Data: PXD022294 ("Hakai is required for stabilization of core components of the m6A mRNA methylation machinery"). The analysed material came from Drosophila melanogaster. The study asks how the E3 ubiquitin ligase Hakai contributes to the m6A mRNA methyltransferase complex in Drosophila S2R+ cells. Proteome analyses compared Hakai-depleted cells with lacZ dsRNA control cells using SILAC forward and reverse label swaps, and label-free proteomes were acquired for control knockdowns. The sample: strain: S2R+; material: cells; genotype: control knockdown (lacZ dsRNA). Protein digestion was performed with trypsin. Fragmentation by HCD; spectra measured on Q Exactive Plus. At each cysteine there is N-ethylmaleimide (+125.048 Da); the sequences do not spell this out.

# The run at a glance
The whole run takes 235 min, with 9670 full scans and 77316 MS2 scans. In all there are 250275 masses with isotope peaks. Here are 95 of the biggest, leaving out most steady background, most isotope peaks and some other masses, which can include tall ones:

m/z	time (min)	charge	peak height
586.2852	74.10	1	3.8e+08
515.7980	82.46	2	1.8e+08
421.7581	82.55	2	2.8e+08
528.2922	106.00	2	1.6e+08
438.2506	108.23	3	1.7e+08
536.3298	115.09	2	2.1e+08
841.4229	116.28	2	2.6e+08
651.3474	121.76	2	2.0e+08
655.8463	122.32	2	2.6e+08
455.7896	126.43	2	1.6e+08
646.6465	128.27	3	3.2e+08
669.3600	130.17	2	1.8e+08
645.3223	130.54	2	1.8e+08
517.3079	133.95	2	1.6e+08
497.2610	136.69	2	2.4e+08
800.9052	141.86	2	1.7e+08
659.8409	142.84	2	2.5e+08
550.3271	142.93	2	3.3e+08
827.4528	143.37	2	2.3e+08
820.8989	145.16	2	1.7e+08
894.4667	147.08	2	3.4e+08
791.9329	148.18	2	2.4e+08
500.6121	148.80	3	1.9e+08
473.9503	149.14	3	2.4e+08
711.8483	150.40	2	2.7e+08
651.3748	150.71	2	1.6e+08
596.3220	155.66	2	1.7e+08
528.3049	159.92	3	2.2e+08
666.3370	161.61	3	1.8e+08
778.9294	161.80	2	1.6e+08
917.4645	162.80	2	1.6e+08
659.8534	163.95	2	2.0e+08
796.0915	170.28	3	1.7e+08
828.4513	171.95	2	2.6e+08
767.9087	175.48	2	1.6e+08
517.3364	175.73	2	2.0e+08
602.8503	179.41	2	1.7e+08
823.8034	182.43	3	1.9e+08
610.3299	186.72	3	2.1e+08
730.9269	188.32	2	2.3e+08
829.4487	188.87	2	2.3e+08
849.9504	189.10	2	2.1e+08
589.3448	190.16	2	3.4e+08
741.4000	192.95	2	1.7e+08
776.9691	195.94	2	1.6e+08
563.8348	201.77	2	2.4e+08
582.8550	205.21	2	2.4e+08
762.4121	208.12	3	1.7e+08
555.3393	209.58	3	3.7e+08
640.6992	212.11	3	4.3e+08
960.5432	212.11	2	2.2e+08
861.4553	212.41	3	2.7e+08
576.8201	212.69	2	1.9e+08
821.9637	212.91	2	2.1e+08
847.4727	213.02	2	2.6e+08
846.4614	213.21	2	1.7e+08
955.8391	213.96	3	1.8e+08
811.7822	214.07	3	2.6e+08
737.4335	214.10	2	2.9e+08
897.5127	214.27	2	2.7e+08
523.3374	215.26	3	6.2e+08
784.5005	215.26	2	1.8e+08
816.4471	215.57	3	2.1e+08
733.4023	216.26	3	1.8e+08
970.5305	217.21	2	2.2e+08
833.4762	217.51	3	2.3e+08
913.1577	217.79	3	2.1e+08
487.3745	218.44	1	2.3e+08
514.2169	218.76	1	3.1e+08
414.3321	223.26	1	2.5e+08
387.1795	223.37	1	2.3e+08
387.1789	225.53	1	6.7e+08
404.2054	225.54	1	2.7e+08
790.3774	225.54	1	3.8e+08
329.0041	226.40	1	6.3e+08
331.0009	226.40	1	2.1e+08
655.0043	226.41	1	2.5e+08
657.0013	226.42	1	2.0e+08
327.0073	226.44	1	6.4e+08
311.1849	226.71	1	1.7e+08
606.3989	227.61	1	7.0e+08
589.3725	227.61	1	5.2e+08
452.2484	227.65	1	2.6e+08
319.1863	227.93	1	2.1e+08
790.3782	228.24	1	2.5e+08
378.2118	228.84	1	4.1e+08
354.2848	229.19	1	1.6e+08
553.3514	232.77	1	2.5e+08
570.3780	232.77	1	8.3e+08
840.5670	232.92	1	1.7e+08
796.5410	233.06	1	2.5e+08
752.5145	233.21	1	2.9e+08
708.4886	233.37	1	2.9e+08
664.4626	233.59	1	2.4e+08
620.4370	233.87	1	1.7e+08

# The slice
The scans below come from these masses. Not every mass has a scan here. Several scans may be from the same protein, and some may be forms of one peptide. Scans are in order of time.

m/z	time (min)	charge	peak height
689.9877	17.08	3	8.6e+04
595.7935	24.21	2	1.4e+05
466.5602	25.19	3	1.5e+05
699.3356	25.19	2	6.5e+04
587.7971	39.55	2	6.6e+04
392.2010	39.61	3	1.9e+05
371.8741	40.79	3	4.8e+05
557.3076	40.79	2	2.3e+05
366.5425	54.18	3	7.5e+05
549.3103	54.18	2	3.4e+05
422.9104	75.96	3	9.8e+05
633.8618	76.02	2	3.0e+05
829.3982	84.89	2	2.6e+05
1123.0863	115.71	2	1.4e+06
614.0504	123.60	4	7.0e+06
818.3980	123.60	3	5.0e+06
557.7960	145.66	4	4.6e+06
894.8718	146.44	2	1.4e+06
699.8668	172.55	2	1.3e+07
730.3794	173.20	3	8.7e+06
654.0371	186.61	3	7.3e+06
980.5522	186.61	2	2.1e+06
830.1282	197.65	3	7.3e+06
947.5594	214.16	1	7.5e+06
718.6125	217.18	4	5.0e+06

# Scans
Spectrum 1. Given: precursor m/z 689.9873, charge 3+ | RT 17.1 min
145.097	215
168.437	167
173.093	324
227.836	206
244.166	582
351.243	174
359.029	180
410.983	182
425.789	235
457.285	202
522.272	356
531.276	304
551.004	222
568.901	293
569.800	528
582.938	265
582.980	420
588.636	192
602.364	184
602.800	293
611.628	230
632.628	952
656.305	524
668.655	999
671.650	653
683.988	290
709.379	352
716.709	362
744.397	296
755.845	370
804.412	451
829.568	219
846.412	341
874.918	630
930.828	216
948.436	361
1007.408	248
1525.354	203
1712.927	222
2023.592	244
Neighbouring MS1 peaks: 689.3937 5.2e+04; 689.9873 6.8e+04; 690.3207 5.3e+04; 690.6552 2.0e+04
Peak annotations: 145.097 -> a2; 173.093 -> b2; 244.166 -> y2; 522.272 -> y10-H2O++; 531.276 -> y10++; 632.628 -> y18+++; 656.305 -> y19+++; 668.655 -> p-CH4SO+++; 683.988 -> p-H2O+++; 804.412 -> y8; 846.412 -> y16++; 874.918 -> y17++; 948.436 -> y18++; 1007.408 -> b10
Leading candidate: TAM[+15.9949]GGENKSDEKGTVSSEPK
Estimated confidence: highly likely
Runners-up: n/a
From: SD13619p (blanks, Q8MRY4)

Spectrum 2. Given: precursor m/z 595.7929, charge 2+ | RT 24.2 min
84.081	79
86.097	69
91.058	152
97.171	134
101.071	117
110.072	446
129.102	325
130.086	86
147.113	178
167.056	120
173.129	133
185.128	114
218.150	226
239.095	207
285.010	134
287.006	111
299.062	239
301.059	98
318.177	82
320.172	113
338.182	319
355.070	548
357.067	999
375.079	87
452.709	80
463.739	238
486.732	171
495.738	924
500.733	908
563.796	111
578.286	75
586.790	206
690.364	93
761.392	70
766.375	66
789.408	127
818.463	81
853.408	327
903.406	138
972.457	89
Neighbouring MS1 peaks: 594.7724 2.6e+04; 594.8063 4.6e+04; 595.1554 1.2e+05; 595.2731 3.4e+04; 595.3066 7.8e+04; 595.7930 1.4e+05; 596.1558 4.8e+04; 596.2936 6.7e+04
Peak annotations: 84.081 -> immonium K-NH3; 86.097 -> immonium L/I; 110.072 -> immonium H; 129.102 -> y1-H2O; 130.086 -> y1-NH3; 147.113 -> y1; 173.129 -> a2; 318.177 -> y3; 320.172 -> b3-H2O; 338.182 -> b3; 463.739 -> y9-CH4SO++; 486.732 -> y9-H2O++; 495.738 -> y9++; 563.796 -> p-CH4SO++; 586.790 -> p-H2O++; 766.375 -> y7; 789.408 -> y8-CH4SO; 853.408 -> y8; 972.457 -> y9-H2O
Leading candidate: SLHSSTM[+15.9949]IGNK
Estimated confidence: almost certain
Runners-up: n/a
From: Host cell factor (Hcf, Q9V4C8)

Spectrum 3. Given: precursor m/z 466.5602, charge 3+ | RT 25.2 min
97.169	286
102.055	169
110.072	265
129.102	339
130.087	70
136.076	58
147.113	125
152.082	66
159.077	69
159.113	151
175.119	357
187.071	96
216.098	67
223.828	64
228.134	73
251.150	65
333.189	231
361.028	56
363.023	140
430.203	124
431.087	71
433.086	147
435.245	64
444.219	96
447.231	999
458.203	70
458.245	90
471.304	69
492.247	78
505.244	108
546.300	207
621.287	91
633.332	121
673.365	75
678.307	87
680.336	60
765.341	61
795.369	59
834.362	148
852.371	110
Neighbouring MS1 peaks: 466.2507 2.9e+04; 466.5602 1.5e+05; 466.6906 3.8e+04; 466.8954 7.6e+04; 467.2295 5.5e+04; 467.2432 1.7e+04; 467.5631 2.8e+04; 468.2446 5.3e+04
Peak annotations: 102.055 -> immonium E; 136.076 -> immonium Y; 159.077 -> int(SA); 175.119 -> y1; 187.071 -> int(EG); 333.189 -> y3; 430.203 -> y4-NH3; 447.231 -> y4; 492.247 -> b4; 546.300 -> y5; 621.287 -> b5; 633.332 -> y6; 678.307 -> b6; 765.341 -> b7; 834.362 -> b8-H2O; 852.371 -> b8
Leading candidate: KYEAEGSSVNSAR
Estimated confidence: almost certain
Runners-up: n/a
From: SD13619p (blanks, Q8MRY4)

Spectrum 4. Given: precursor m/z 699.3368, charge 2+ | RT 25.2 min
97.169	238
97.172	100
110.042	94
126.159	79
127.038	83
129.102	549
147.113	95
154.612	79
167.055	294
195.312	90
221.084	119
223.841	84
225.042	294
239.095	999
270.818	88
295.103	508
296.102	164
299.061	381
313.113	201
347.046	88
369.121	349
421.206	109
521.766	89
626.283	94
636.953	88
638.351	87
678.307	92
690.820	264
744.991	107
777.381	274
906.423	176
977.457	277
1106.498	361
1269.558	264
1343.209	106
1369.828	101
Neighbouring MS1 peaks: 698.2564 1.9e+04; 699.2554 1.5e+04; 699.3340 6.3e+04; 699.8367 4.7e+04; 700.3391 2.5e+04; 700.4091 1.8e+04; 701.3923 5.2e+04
Peak annotations: 421.206 -> b3; 626.283 -> y12-H2O++; 678.307 -> b6; 690.820 -> p-NH3++; 777.381 -> y8; 906.423 -> y9; 977.457 -> y10; 1106.498 -> y11; 1269.558 -> y12
Leading candidate: KYEAEGSSVNSAR
Estimated confidence: almost certain
Runners-up: n/a
From: SD13619p (blanks, Q8MRY4)

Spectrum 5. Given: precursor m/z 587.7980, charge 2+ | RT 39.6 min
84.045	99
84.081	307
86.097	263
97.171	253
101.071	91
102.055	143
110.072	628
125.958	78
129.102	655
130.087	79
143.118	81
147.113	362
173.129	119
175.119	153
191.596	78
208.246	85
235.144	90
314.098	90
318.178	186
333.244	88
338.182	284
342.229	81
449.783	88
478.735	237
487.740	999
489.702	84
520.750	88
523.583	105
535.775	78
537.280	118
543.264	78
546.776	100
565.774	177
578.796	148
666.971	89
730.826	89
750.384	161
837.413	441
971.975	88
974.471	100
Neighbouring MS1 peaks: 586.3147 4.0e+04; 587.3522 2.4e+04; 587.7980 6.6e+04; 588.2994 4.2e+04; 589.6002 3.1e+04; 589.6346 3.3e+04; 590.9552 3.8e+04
Relative to scan 2, the neutral mass is about 15.99 Da lighter. Shared peaks include scan 2's b3, y1 and y3. Shifted by that mass, divided by the ion's charge: that scan's y7 to 750.384, y8 to 837.413, y9++ to 487.740.
Peak annotations: 84.081 -> immonium K-NH3; 86.097 -> immonium L/I; 110.072 -> immonium H; 129.102 -> y1-H2O; 130.087 -> y1-NH3; 147.113 -> y1; 173.129 -> a2; 318.178 -> y3; 338.182 -> b3; 478.735 -> y9-H2O++; 487.740 -> y9++; 578.796 -> p-H2O++; 750.384 -> y7; 837.413 -> y8; 974.471 -> y9
Leading candidate: SLHSSTMIGNK
Estimated confidence: almost certain
Runners-up: n/a
From: Host cell factor (Hcf, Q9V4C8)

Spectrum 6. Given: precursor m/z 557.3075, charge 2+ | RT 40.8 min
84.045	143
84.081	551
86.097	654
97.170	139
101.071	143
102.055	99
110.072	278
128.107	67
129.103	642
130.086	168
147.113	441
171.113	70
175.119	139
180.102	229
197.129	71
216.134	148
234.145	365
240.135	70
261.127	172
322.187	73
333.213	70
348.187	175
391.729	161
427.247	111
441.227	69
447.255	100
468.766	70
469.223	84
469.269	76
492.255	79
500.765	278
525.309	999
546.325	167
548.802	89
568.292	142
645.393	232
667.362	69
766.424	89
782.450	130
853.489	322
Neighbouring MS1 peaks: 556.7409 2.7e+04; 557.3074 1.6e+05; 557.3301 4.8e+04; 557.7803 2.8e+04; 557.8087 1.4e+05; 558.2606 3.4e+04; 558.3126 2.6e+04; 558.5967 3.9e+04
Peak annotations: 84.081 -> immonium K-NH3; 86.097 -> immonium L/I; 110.072 -> immonium H; 129.103 -> y1-H2O; 130.086 -> y1-NH3; 147.113 -> y1; 197.129 -> b2-CH4SO; 216.134 -> y2-H2O; 234.145 -> y2; 261.127 -> b2; 348.187 -> y3; 391.729 -> y7++; 427.247 -> y8++; 441.227 -> a4; 447.255 -> y4; 468.766 -> y9-CH4SO++; 469.223 -> b4; 469.269 -> y9-CH4SO++ M+1; 492.255 -> y9-NH3++; 500.765 -> y9++; 525.309 -> p-CH4SO++; 546.325 -> y5; 568.292 -> b5; 645.393 -> y6; 667.362 -> b6; 766.424 -> b7; 782.450 -> y7; 853.489 -> y8
Leading candidate: IM[+15.9949]AHVVVNSK
Estimated confidence: almost certain
Runners-up: n/a
From: SD13619p (blanks, Q8MRY4)

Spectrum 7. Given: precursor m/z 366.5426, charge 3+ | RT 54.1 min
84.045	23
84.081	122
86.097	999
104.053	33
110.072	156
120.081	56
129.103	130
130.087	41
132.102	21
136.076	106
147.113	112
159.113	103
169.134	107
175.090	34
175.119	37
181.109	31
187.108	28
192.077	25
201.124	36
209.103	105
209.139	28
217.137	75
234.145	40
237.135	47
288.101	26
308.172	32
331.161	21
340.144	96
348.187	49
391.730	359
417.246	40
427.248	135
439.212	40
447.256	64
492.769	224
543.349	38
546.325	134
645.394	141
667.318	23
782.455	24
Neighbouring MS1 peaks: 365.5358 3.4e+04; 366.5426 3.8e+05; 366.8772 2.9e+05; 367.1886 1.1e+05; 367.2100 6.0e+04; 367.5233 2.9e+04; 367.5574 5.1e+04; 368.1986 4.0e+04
Against scan 6, this peptide measures about 15.99 Da lighter. Recurring here: scan 6's y2, y3, y4, y5, y6, y7, y7++ and y8++. Moved by the same mass, divided by the ion's charge: that scan's y9++ to 492.769.
Peak annotations: 84.081 -> immonium K-NH3; 86.097 -> immonium L/I; 104.053 -> immonium M; 110.072 -> immonium H; 129.103 -> y1-H2O; 130.087 -> y1-NH3; 147.113 -> y1; 181.109 -> int(AH-CO); 209.103 -> int(AH); 209.139 -> int(HV-CO); 217.137 -> a2; 234.145 -> y2; 237.135 -> int(HV); 308.172 -> int(AHV); 331.161 -> y3-NH3; 340.144 -> int(MAH); 348.187 -> y3; 391.730 -> y7++; 427.248 -> y8++; 439.212 -> int(MAHV); 447.256 -> y4; 492.769 -> y9++; 546.325 -> y5; 645.394 -> y6; 782.455 -> y7
Leading candidate: IMAHVVVNSK
Estimated confidence: almost certain
Runners-up: n/a
From: SD13619p (blanks, Q8MRY4)

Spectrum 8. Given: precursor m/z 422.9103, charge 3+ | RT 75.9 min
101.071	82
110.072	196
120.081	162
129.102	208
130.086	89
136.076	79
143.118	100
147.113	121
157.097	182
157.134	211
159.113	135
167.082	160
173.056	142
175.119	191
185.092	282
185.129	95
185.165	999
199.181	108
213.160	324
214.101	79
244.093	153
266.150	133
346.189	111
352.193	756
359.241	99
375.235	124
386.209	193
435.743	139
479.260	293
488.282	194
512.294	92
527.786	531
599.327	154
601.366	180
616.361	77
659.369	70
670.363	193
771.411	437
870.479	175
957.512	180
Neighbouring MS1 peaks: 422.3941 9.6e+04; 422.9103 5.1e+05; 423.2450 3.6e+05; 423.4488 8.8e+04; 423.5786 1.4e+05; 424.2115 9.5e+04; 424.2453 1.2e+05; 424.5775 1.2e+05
Peak annotations: 110.072 -> immonium H; 157.097 -> int(PS-CO); 167.082 -> int(PS-H2O); 175.119 -> y1; 185.092 -> int(PS); 185.165 -> a2; 213.160 -> b2; 352.193 -> y10+++; 375.235 -> y3; 386.209 -> y7++; 435.743 -> y8++; 479.260 -> y9++; 512.294 -> y4; 527.786 -> y10++; 599.327 -> y5; 670.363 -> y6; 771.411 -> y7; 870.479 -> y8; 957.512 -> y9
Leading candidate: IVPSVTASHSLR
Estimated confidence: almost certain
Runners-up: n/a
From: Host cell factor (Hcf, Q9V4C8)

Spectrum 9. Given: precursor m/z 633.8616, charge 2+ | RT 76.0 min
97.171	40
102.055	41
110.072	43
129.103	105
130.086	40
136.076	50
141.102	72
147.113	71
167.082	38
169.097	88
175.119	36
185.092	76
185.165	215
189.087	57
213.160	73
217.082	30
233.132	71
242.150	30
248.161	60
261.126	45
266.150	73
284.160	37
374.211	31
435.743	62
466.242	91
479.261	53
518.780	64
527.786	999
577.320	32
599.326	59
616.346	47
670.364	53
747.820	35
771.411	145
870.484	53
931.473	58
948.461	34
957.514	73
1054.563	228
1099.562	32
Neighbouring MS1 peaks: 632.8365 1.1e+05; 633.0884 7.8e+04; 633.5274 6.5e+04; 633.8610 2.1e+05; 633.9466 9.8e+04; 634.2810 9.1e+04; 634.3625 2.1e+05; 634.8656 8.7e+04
The same neutral mass as scan 8, in a different charge state and at about the same time. The peaks in common include that scan's y5, y6, y7, y8, y8++, y9, y9++ and y10++.
Peak annotations: 110.072 -> immonium H; 167.082 -> int(PS-H2O); 175.119 -> y1; 185.092 -> int(PS); 185.165 -> a2; 213.160 -> b2; 266.150 -> int(VPS-H2O); 284.160 -> int(VPS); 435.743 -> y8++; 479.261 -> y9++; 518.780 -> y10-H2O++; 527.786 -> y10++; 577.320 -> y11++; 599.326 -> y5; 670.364 -> y6; 771.411 -> y7; 870.484 -> y8; 957.514 -> y9; 1054.563 -> y10
Leading candidate: IVPSVTASHSLR
Estimated confidence: almost certain
Runners-up: n/a
From: Host cell factor (Hcf, Q9V4C8)

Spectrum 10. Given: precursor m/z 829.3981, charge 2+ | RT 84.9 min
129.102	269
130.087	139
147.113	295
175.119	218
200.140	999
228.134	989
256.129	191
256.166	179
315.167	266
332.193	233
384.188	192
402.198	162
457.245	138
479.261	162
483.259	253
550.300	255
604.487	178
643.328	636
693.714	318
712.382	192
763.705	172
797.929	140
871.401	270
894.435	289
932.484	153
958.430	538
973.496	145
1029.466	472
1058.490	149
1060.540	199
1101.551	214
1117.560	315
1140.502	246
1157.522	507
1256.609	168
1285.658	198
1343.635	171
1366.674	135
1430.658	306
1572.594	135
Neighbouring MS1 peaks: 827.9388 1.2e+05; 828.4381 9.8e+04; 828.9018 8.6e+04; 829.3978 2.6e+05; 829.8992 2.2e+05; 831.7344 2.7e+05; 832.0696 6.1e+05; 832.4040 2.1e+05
Peak annotations: 129.102 -> y1-H2O; 130.087 -> y1-NH3; 147.113 -> y1; 200.140 -> a2; 228.134 -> b2; 315.167 -> b3; 332.193 -> y3; 384.188 -> b4-H2O; 402.198 -> b4; 479.261 -> y4; 483.259 -> b5-H2O; 550.300 -> y5; 871.401 -> y8; 894.435 -> y9-CH4SO; 958.430 -> y9; 1029.466 -> y10; 1140.502 -> y11-NH3; 1157.522 -> y11; 1343.635 -> y13; 1430.658 -> y14
Leading candidate: NISSVQASSSM[+15.9949]AFGQK
Estimated confidence: almost certain
Runners-up: n/a
From: Host cell factor (Hcf, Q9V4C8)

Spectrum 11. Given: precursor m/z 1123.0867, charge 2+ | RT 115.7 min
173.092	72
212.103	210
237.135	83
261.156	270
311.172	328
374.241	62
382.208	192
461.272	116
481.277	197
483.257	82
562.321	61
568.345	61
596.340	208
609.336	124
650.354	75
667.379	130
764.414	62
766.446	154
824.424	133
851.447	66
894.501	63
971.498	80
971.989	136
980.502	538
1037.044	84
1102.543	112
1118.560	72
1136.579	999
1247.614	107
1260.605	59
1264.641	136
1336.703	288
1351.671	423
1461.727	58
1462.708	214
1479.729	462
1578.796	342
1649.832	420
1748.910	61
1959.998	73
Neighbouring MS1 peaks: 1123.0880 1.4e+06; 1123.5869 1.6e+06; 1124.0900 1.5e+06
Peak annotations: 173.092 -> b2; 212.103 -> int(PN); 261.156 -> y3; 311.172 -> int(PNV); 374.241 -> y4; 382.208 -> int(PNVA); 461.272 -> y5; 481.277 -> int(PNVAV); 562.321 -> y6; 568.345 -> a6; 596.340 -> b6; 609.336 -> int(PNVAVQ); 650.354 -> b7-NH3; 667.379 -> b7; 764.414 -> y8; 766.446 -> b8; 851.447 -> y9; 894.501 -> b9; 971.498 -> y20-H2O++; 971.989 -> y20-NH3++; 980.502 -> y20++; 1037.044 -> y21++; 1118.560 -> y12-H2O; 1136.579 -> y12; 1247.614 -> y13-NH3; 1264.641 -> y13; 1351.671 -> y14; 1461.727 -> y15-H2O; 1462.708 -> y15-NH3; 1479.729 -> y15; 1578.796 -> y16; 1649.832 -> y17; 1748.910 -> y18; 1959.998 -> y20
Leading candidate: TALPNVAVQSQPTSSTTTSIGGK
Estimated confidence: almost certain
Runners-up: n/a
From: Host cell factor (Hcf, Q9V4C8)

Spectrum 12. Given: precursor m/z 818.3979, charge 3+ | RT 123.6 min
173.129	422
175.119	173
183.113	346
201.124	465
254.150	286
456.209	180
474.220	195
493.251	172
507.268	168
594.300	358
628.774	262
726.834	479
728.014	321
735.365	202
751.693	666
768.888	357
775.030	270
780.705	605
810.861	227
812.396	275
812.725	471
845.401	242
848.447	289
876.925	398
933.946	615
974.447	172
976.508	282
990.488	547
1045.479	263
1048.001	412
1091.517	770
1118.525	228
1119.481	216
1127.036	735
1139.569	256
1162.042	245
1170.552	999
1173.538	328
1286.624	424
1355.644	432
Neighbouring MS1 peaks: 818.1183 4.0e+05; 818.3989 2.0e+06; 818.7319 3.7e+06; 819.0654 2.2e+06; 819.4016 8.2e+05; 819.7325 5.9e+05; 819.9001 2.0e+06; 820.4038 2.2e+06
Peak annotations: 173.129 -> a2; 175.119 -> y1; 183.113 -> b2-H2O; 201.124 -> b2; 254.150 -> b3-H2O; 456.209 -> b5-H2O; 474.220 -> b5; 507.268 -> y4; 594.300 -> y5; 728.014 -> y19+++; 751.693 -> y20+++; 768.888 -> y13++; 780.705 -> y21+++; 812.396 -> p-H2O+++; 812.725 -> p-NH3+++; 845.401 -> y7; 876.925 -> y15++; 933.946 -> y16++; 974.447 -> y8; 990.488 -> y17++; 1045.479 -> y9; 1048.001 -> y18++; 1091.517 -> y19++; 1118.525 -> y20-NH3++; 1127.036 -> y20++; 1162.042 -> y21-NH3++; 1170.552 -> y21++; 1173.538 -> y10; 1286.624 -> y11
Leading candidate: ISASDLNSEHIIQAENHSFANR
Estimated confidence: almost certain
Runners-up: n/a
From: Host cell factor (Hcf, Q9V4C8)

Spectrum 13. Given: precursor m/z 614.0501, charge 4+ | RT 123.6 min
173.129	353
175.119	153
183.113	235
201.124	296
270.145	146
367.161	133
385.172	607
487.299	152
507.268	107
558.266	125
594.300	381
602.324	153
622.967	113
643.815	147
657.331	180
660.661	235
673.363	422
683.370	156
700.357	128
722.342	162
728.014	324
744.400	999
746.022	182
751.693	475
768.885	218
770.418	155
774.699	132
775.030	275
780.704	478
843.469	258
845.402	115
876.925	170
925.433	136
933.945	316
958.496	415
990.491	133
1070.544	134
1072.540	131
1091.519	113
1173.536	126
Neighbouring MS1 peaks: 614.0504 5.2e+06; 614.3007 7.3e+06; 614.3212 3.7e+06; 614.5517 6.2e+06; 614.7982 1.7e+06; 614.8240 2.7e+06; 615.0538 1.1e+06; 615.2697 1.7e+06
The same neutral mass as scan 12, at another charge and at about the same time. Recurring here: that scan's y13++, y15++, y16++, y17++, y19++, y19+++, y20+++ and y21+++.
Peak annotations: 173.129 -> a2; 175.119 -> y1; 183.113 -> b2-H2O; 201.124 -> b2; 507.268 -> y4; 594.300 -> y5; 622.967 -> y16+++; 643.815 -> y11++; 660.661 -> y17+++; 700.357 -> y12++; 722.342 -> b20+++; 728.014 -> y19+++; 751.693 -> y20+++; 768.885 -> y13++; 780.704 -> y21+++; 845.402 -> y7; 876.925 -> y15++; 925.433 -> y16-NH3++; 933.945 -> y16++; 990.491 -> y17++; 1091.519 -> y19++; 1173.536 -> y10
Leading candidate: ISASDLNSEHIIQAENHSFANR
Estimated confidence: almost certain
Runners-up: n/a
From: Host cell factor (Hcf, Q9V4C8)
Likely also present: VRLESIGAEDIVDGNPR/3 at m/z 613.99, with 558.266 -> y5; 657.331 -> y6; 770.418 -> y7; 1070.544 -> b10

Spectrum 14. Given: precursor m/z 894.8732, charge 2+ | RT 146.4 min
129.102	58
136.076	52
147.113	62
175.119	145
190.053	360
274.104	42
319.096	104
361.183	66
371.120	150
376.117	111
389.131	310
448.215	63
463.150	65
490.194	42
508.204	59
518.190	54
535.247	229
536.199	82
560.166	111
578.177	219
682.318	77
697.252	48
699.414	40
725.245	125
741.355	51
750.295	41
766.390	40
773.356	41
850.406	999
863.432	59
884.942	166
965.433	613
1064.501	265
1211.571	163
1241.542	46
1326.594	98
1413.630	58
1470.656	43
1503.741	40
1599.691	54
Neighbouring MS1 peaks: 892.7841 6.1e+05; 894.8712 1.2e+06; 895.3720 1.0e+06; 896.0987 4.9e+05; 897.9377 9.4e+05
Peak annotations: 175.119 -> y1; 190.053 -> b1; 274.104 -> int(EGS); 319.096 -> b2; 361.183 -> y3; 376.117 -> b3; 389.131 -> int(EGSD); 448.215 -> y4; 463.150 -> b4; 535.247 -> y5; 560.166 -> b5-H2O; 578.177 -> b5; 682.318 -> y6; 697.252 -> a6; 725.245 -> b6; 850.406 -> y8; 965.433 -> y9; 1064.501 -> y10; 1211.571 -> y11; 1326.594 -> y12; 1413.630 -> y13; 1470.656 -> y14; 1599.691 -> y15
Leading candidate: [+42.0106]-M[+15.9949]EGSDFVDPAFSSGER
Estimated confidence: almost certain
Runners-up: n/a
From: Host cell factor (Hcf, Q9V4C8)

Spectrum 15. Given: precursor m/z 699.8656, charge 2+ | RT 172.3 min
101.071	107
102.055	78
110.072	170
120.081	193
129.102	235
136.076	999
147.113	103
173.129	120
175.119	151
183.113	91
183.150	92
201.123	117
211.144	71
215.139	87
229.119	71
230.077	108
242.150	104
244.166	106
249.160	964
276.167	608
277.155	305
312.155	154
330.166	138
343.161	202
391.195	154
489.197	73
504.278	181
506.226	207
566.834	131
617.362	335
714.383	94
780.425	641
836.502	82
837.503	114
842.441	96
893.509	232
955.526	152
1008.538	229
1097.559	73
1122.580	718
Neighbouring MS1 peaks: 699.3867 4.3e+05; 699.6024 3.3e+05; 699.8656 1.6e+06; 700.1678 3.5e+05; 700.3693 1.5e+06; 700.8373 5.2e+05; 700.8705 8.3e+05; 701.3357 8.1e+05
Peak annotations: 136.076 -> immonium Y; 175.119 -> y1; 201.123 -> int(DL-CO); 229.119 -> int(DL); 230.077 -> int(ND); 249.160 -> a2; 276.167 -> y2; 277.155 -> b2; 312.155 -> int(LDT-H2O); 330.166 -> int(LDT); 343.161 -> int(LND); 391.195 -> b3; 489.197 -> b4-NH3; 504.278 -> y4; 506.226 -> b4; 617.362 -> y5; 780.425 -> y6; 893.509 -> y7; 1008.538 -> b8; 1122.580 -> y9
Leading candidate: YLNDLYILDTR
Estimated confidence: almost certain
Runners-up: n/a
From: Host cell factor (Hcf, Q9V4C8)

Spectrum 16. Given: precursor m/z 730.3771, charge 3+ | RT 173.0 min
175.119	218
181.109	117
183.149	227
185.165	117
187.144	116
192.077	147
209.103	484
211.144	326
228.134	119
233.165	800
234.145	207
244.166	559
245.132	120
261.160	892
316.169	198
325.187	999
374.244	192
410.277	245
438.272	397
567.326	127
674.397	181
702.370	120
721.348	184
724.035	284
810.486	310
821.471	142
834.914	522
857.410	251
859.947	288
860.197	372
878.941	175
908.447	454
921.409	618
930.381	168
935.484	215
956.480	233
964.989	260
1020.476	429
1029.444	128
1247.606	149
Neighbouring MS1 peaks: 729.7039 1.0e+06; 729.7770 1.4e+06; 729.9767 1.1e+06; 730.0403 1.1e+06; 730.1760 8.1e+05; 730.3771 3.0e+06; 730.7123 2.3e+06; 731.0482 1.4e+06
Peak annotations: 228.134 -> int(GGL); 233.165 -> a2; 244.166 -> y2; 261.160 -> b2; 325.187 -> int(NIP); 374.244 -> b3; 567.326 -> int(PKNNI); 721.348 -> y13++; 810.486 -> y7; 834.914 -> y16++; 908.447 -> y17++; 956.480 -> y18-NH3++; 964.989 -> y18++; 1247.606 -> b12-NH3
Leading candidate: IFLFGGLANESDDPKNNIPK
Estimated confidence: highly likely
Runners-up: n/a
From: Host cell factor (Hcf, Q9V4C8)

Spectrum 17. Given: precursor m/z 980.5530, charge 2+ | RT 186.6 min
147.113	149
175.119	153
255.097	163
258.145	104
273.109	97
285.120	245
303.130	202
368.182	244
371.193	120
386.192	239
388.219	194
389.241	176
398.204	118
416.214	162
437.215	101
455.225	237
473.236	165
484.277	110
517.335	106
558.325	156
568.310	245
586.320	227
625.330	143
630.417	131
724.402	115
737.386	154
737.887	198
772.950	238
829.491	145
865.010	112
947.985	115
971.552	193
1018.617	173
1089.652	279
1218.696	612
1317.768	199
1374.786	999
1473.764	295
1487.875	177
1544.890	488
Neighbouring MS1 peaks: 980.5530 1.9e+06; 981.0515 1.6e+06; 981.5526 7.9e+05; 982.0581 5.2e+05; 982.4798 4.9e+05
Peak annotations: 147.113 -> y1; 258.145 -> y2-H2O; 285.120 -> b4-H2O; 303.130 -> b4; 388.219 -> a5; 389.241 -> y3; 398.204 -> b5-H2O; 416.214 -> b5; 455.225 -> b6-H2O; 473.236 -> b6; 517.335 -> y4; 558.325 -> a7; 568.310 -> b7-H2O; 586.320 -> b7; 625.330 -> b8-H2O; 630.417 -> y5; 724.402 -> b9-H2O; 772.950 -> y15++; 829.491 -> y16++; 865.010 -> y17++; 971.552 -> p-H2O++; 1018.617 -> y9; 1089.652 -> y10; 1218.696 -> y11; 1317.768 -> y12; 1374.786 -> y13; 1487.875 -> y14; 1544.890 -> y15
Leading candidate: SGSALGLGVEATSTVLKLEK
Estimated confidence: almost certain
Runners-up: n/a
From: Host cell factor (Hcf, Q9V4C8)

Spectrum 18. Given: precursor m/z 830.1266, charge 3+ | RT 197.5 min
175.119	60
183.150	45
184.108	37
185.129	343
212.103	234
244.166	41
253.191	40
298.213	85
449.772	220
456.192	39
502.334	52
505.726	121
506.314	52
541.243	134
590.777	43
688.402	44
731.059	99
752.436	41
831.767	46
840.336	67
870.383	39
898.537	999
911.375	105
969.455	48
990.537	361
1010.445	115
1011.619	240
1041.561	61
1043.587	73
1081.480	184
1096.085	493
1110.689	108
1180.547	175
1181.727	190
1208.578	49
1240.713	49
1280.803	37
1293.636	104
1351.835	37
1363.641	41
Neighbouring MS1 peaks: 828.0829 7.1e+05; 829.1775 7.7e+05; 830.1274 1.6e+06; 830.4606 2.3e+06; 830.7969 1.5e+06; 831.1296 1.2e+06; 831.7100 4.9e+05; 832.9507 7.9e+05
Peak annotations: 184.108 -> int(PN-CO); 185.129 -> b2; 212.103 -> int(PN); 298.213 -> b3; 449.772 -> y8++; 502.334 -> y4; 506.314 -> y9++; 688.402 -> y6; 731.059 -> y21+++; 898.537 -> y8; 990.537 -> y19++; 1011.619 -> y9; 1096.085 -> y21++; 1110.689 -> y10; 1181.727 -> y11; 1208.578 -> b12; 1280.803 -> y12; 1351.835 -> y13
Leading candidate: ALIPNPSAEEDAVAVIPLADNLKK
Estimated confidence: highly likely
Runners-up: n/a
From: SD13619p (blanks, Q8MRY4)

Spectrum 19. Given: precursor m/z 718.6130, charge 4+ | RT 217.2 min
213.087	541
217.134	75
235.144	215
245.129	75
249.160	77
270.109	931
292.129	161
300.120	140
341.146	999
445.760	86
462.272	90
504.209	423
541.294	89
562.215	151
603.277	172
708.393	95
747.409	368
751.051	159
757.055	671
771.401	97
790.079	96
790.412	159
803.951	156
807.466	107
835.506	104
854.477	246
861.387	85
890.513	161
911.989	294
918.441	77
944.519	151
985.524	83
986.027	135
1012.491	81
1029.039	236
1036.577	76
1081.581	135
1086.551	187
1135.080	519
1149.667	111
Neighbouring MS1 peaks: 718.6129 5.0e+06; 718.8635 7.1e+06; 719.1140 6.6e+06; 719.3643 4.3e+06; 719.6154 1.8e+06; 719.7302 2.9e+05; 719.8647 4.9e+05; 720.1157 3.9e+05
Peak annotations: no ion series assigned
Leading candidate: no confident match

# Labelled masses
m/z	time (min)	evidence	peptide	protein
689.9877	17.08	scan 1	TAM[+15.9949]GGENKSDEKGTVSSEPK	blanks
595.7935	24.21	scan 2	SLHSSTM[+15.9949]IGNK	Hcf
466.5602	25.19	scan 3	KYEAEGSSVNSAR	blanks
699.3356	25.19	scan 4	KYEAEGSSVNSAR	blanks
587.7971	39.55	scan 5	SLHSSTMIGNK	Hcf
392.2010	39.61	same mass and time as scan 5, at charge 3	SLHSSTMIGNK	Hcf
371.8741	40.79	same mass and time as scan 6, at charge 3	IM[+15.9949]AHVVVNSK	blanks
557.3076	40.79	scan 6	IM[+15.9949]AHVVVNSK	blanks
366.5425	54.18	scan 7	IMAHVVVNSK	blanks
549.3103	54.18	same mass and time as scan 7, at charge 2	IMAHVVVNSK	blanks
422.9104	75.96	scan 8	IVPSVTASHSLR	Hcf
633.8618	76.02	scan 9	IVPSVTASHSLR	Hcf
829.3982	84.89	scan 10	NISSVQASSSM[+15.9949]AFGQK	Hcf
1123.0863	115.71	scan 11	TALPNVAVQSQPTSSTTTSIGGK	Hcf
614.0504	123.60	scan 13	ISASDLNSEHIIQAENHSFANR	Hcf
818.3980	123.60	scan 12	ISASDLNSEHIIQAENHSFANR	Hcf
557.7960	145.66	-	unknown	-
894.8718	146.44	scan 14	[+42.0106]-M[+15.9949]EGSDFVDPAFSSGER	Hcf
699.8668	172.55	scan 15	YLNDLYILDTR	Hcf
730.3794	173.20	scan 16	IFLFGGLANESDDPKNNIPK	Hcf
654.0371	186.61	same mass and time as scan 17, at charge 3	SGSALGLGVEATSTVLKLEK	Hcf
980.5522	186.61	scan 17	SGSALGLGVEATSTVLKLEK	Hcf
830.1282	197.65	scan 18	ALIPNPSAEEDAVAVIPLADNLKK	blanks
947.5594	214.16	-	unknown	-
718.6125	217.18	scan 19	unknown	-

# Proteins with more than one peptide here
- Scans 1, 3, 4, 6, 7 and 18: 4 peptides of SD13619p (blanks, Q8MRY4). These scans cover residues 22-65 and 137-159 of its 314 residues.
- Scans 2, 5, 8, 9, 10, 11, 12, 13, 14, 15, 16 and 17: 9 peptides of Host cell factor (Hcf, Q9V4C8). These scans cover residues 1-38, 190-220, 298-308, 477-496, 633-644, 666-688 and 885-900 of its 1500 residues.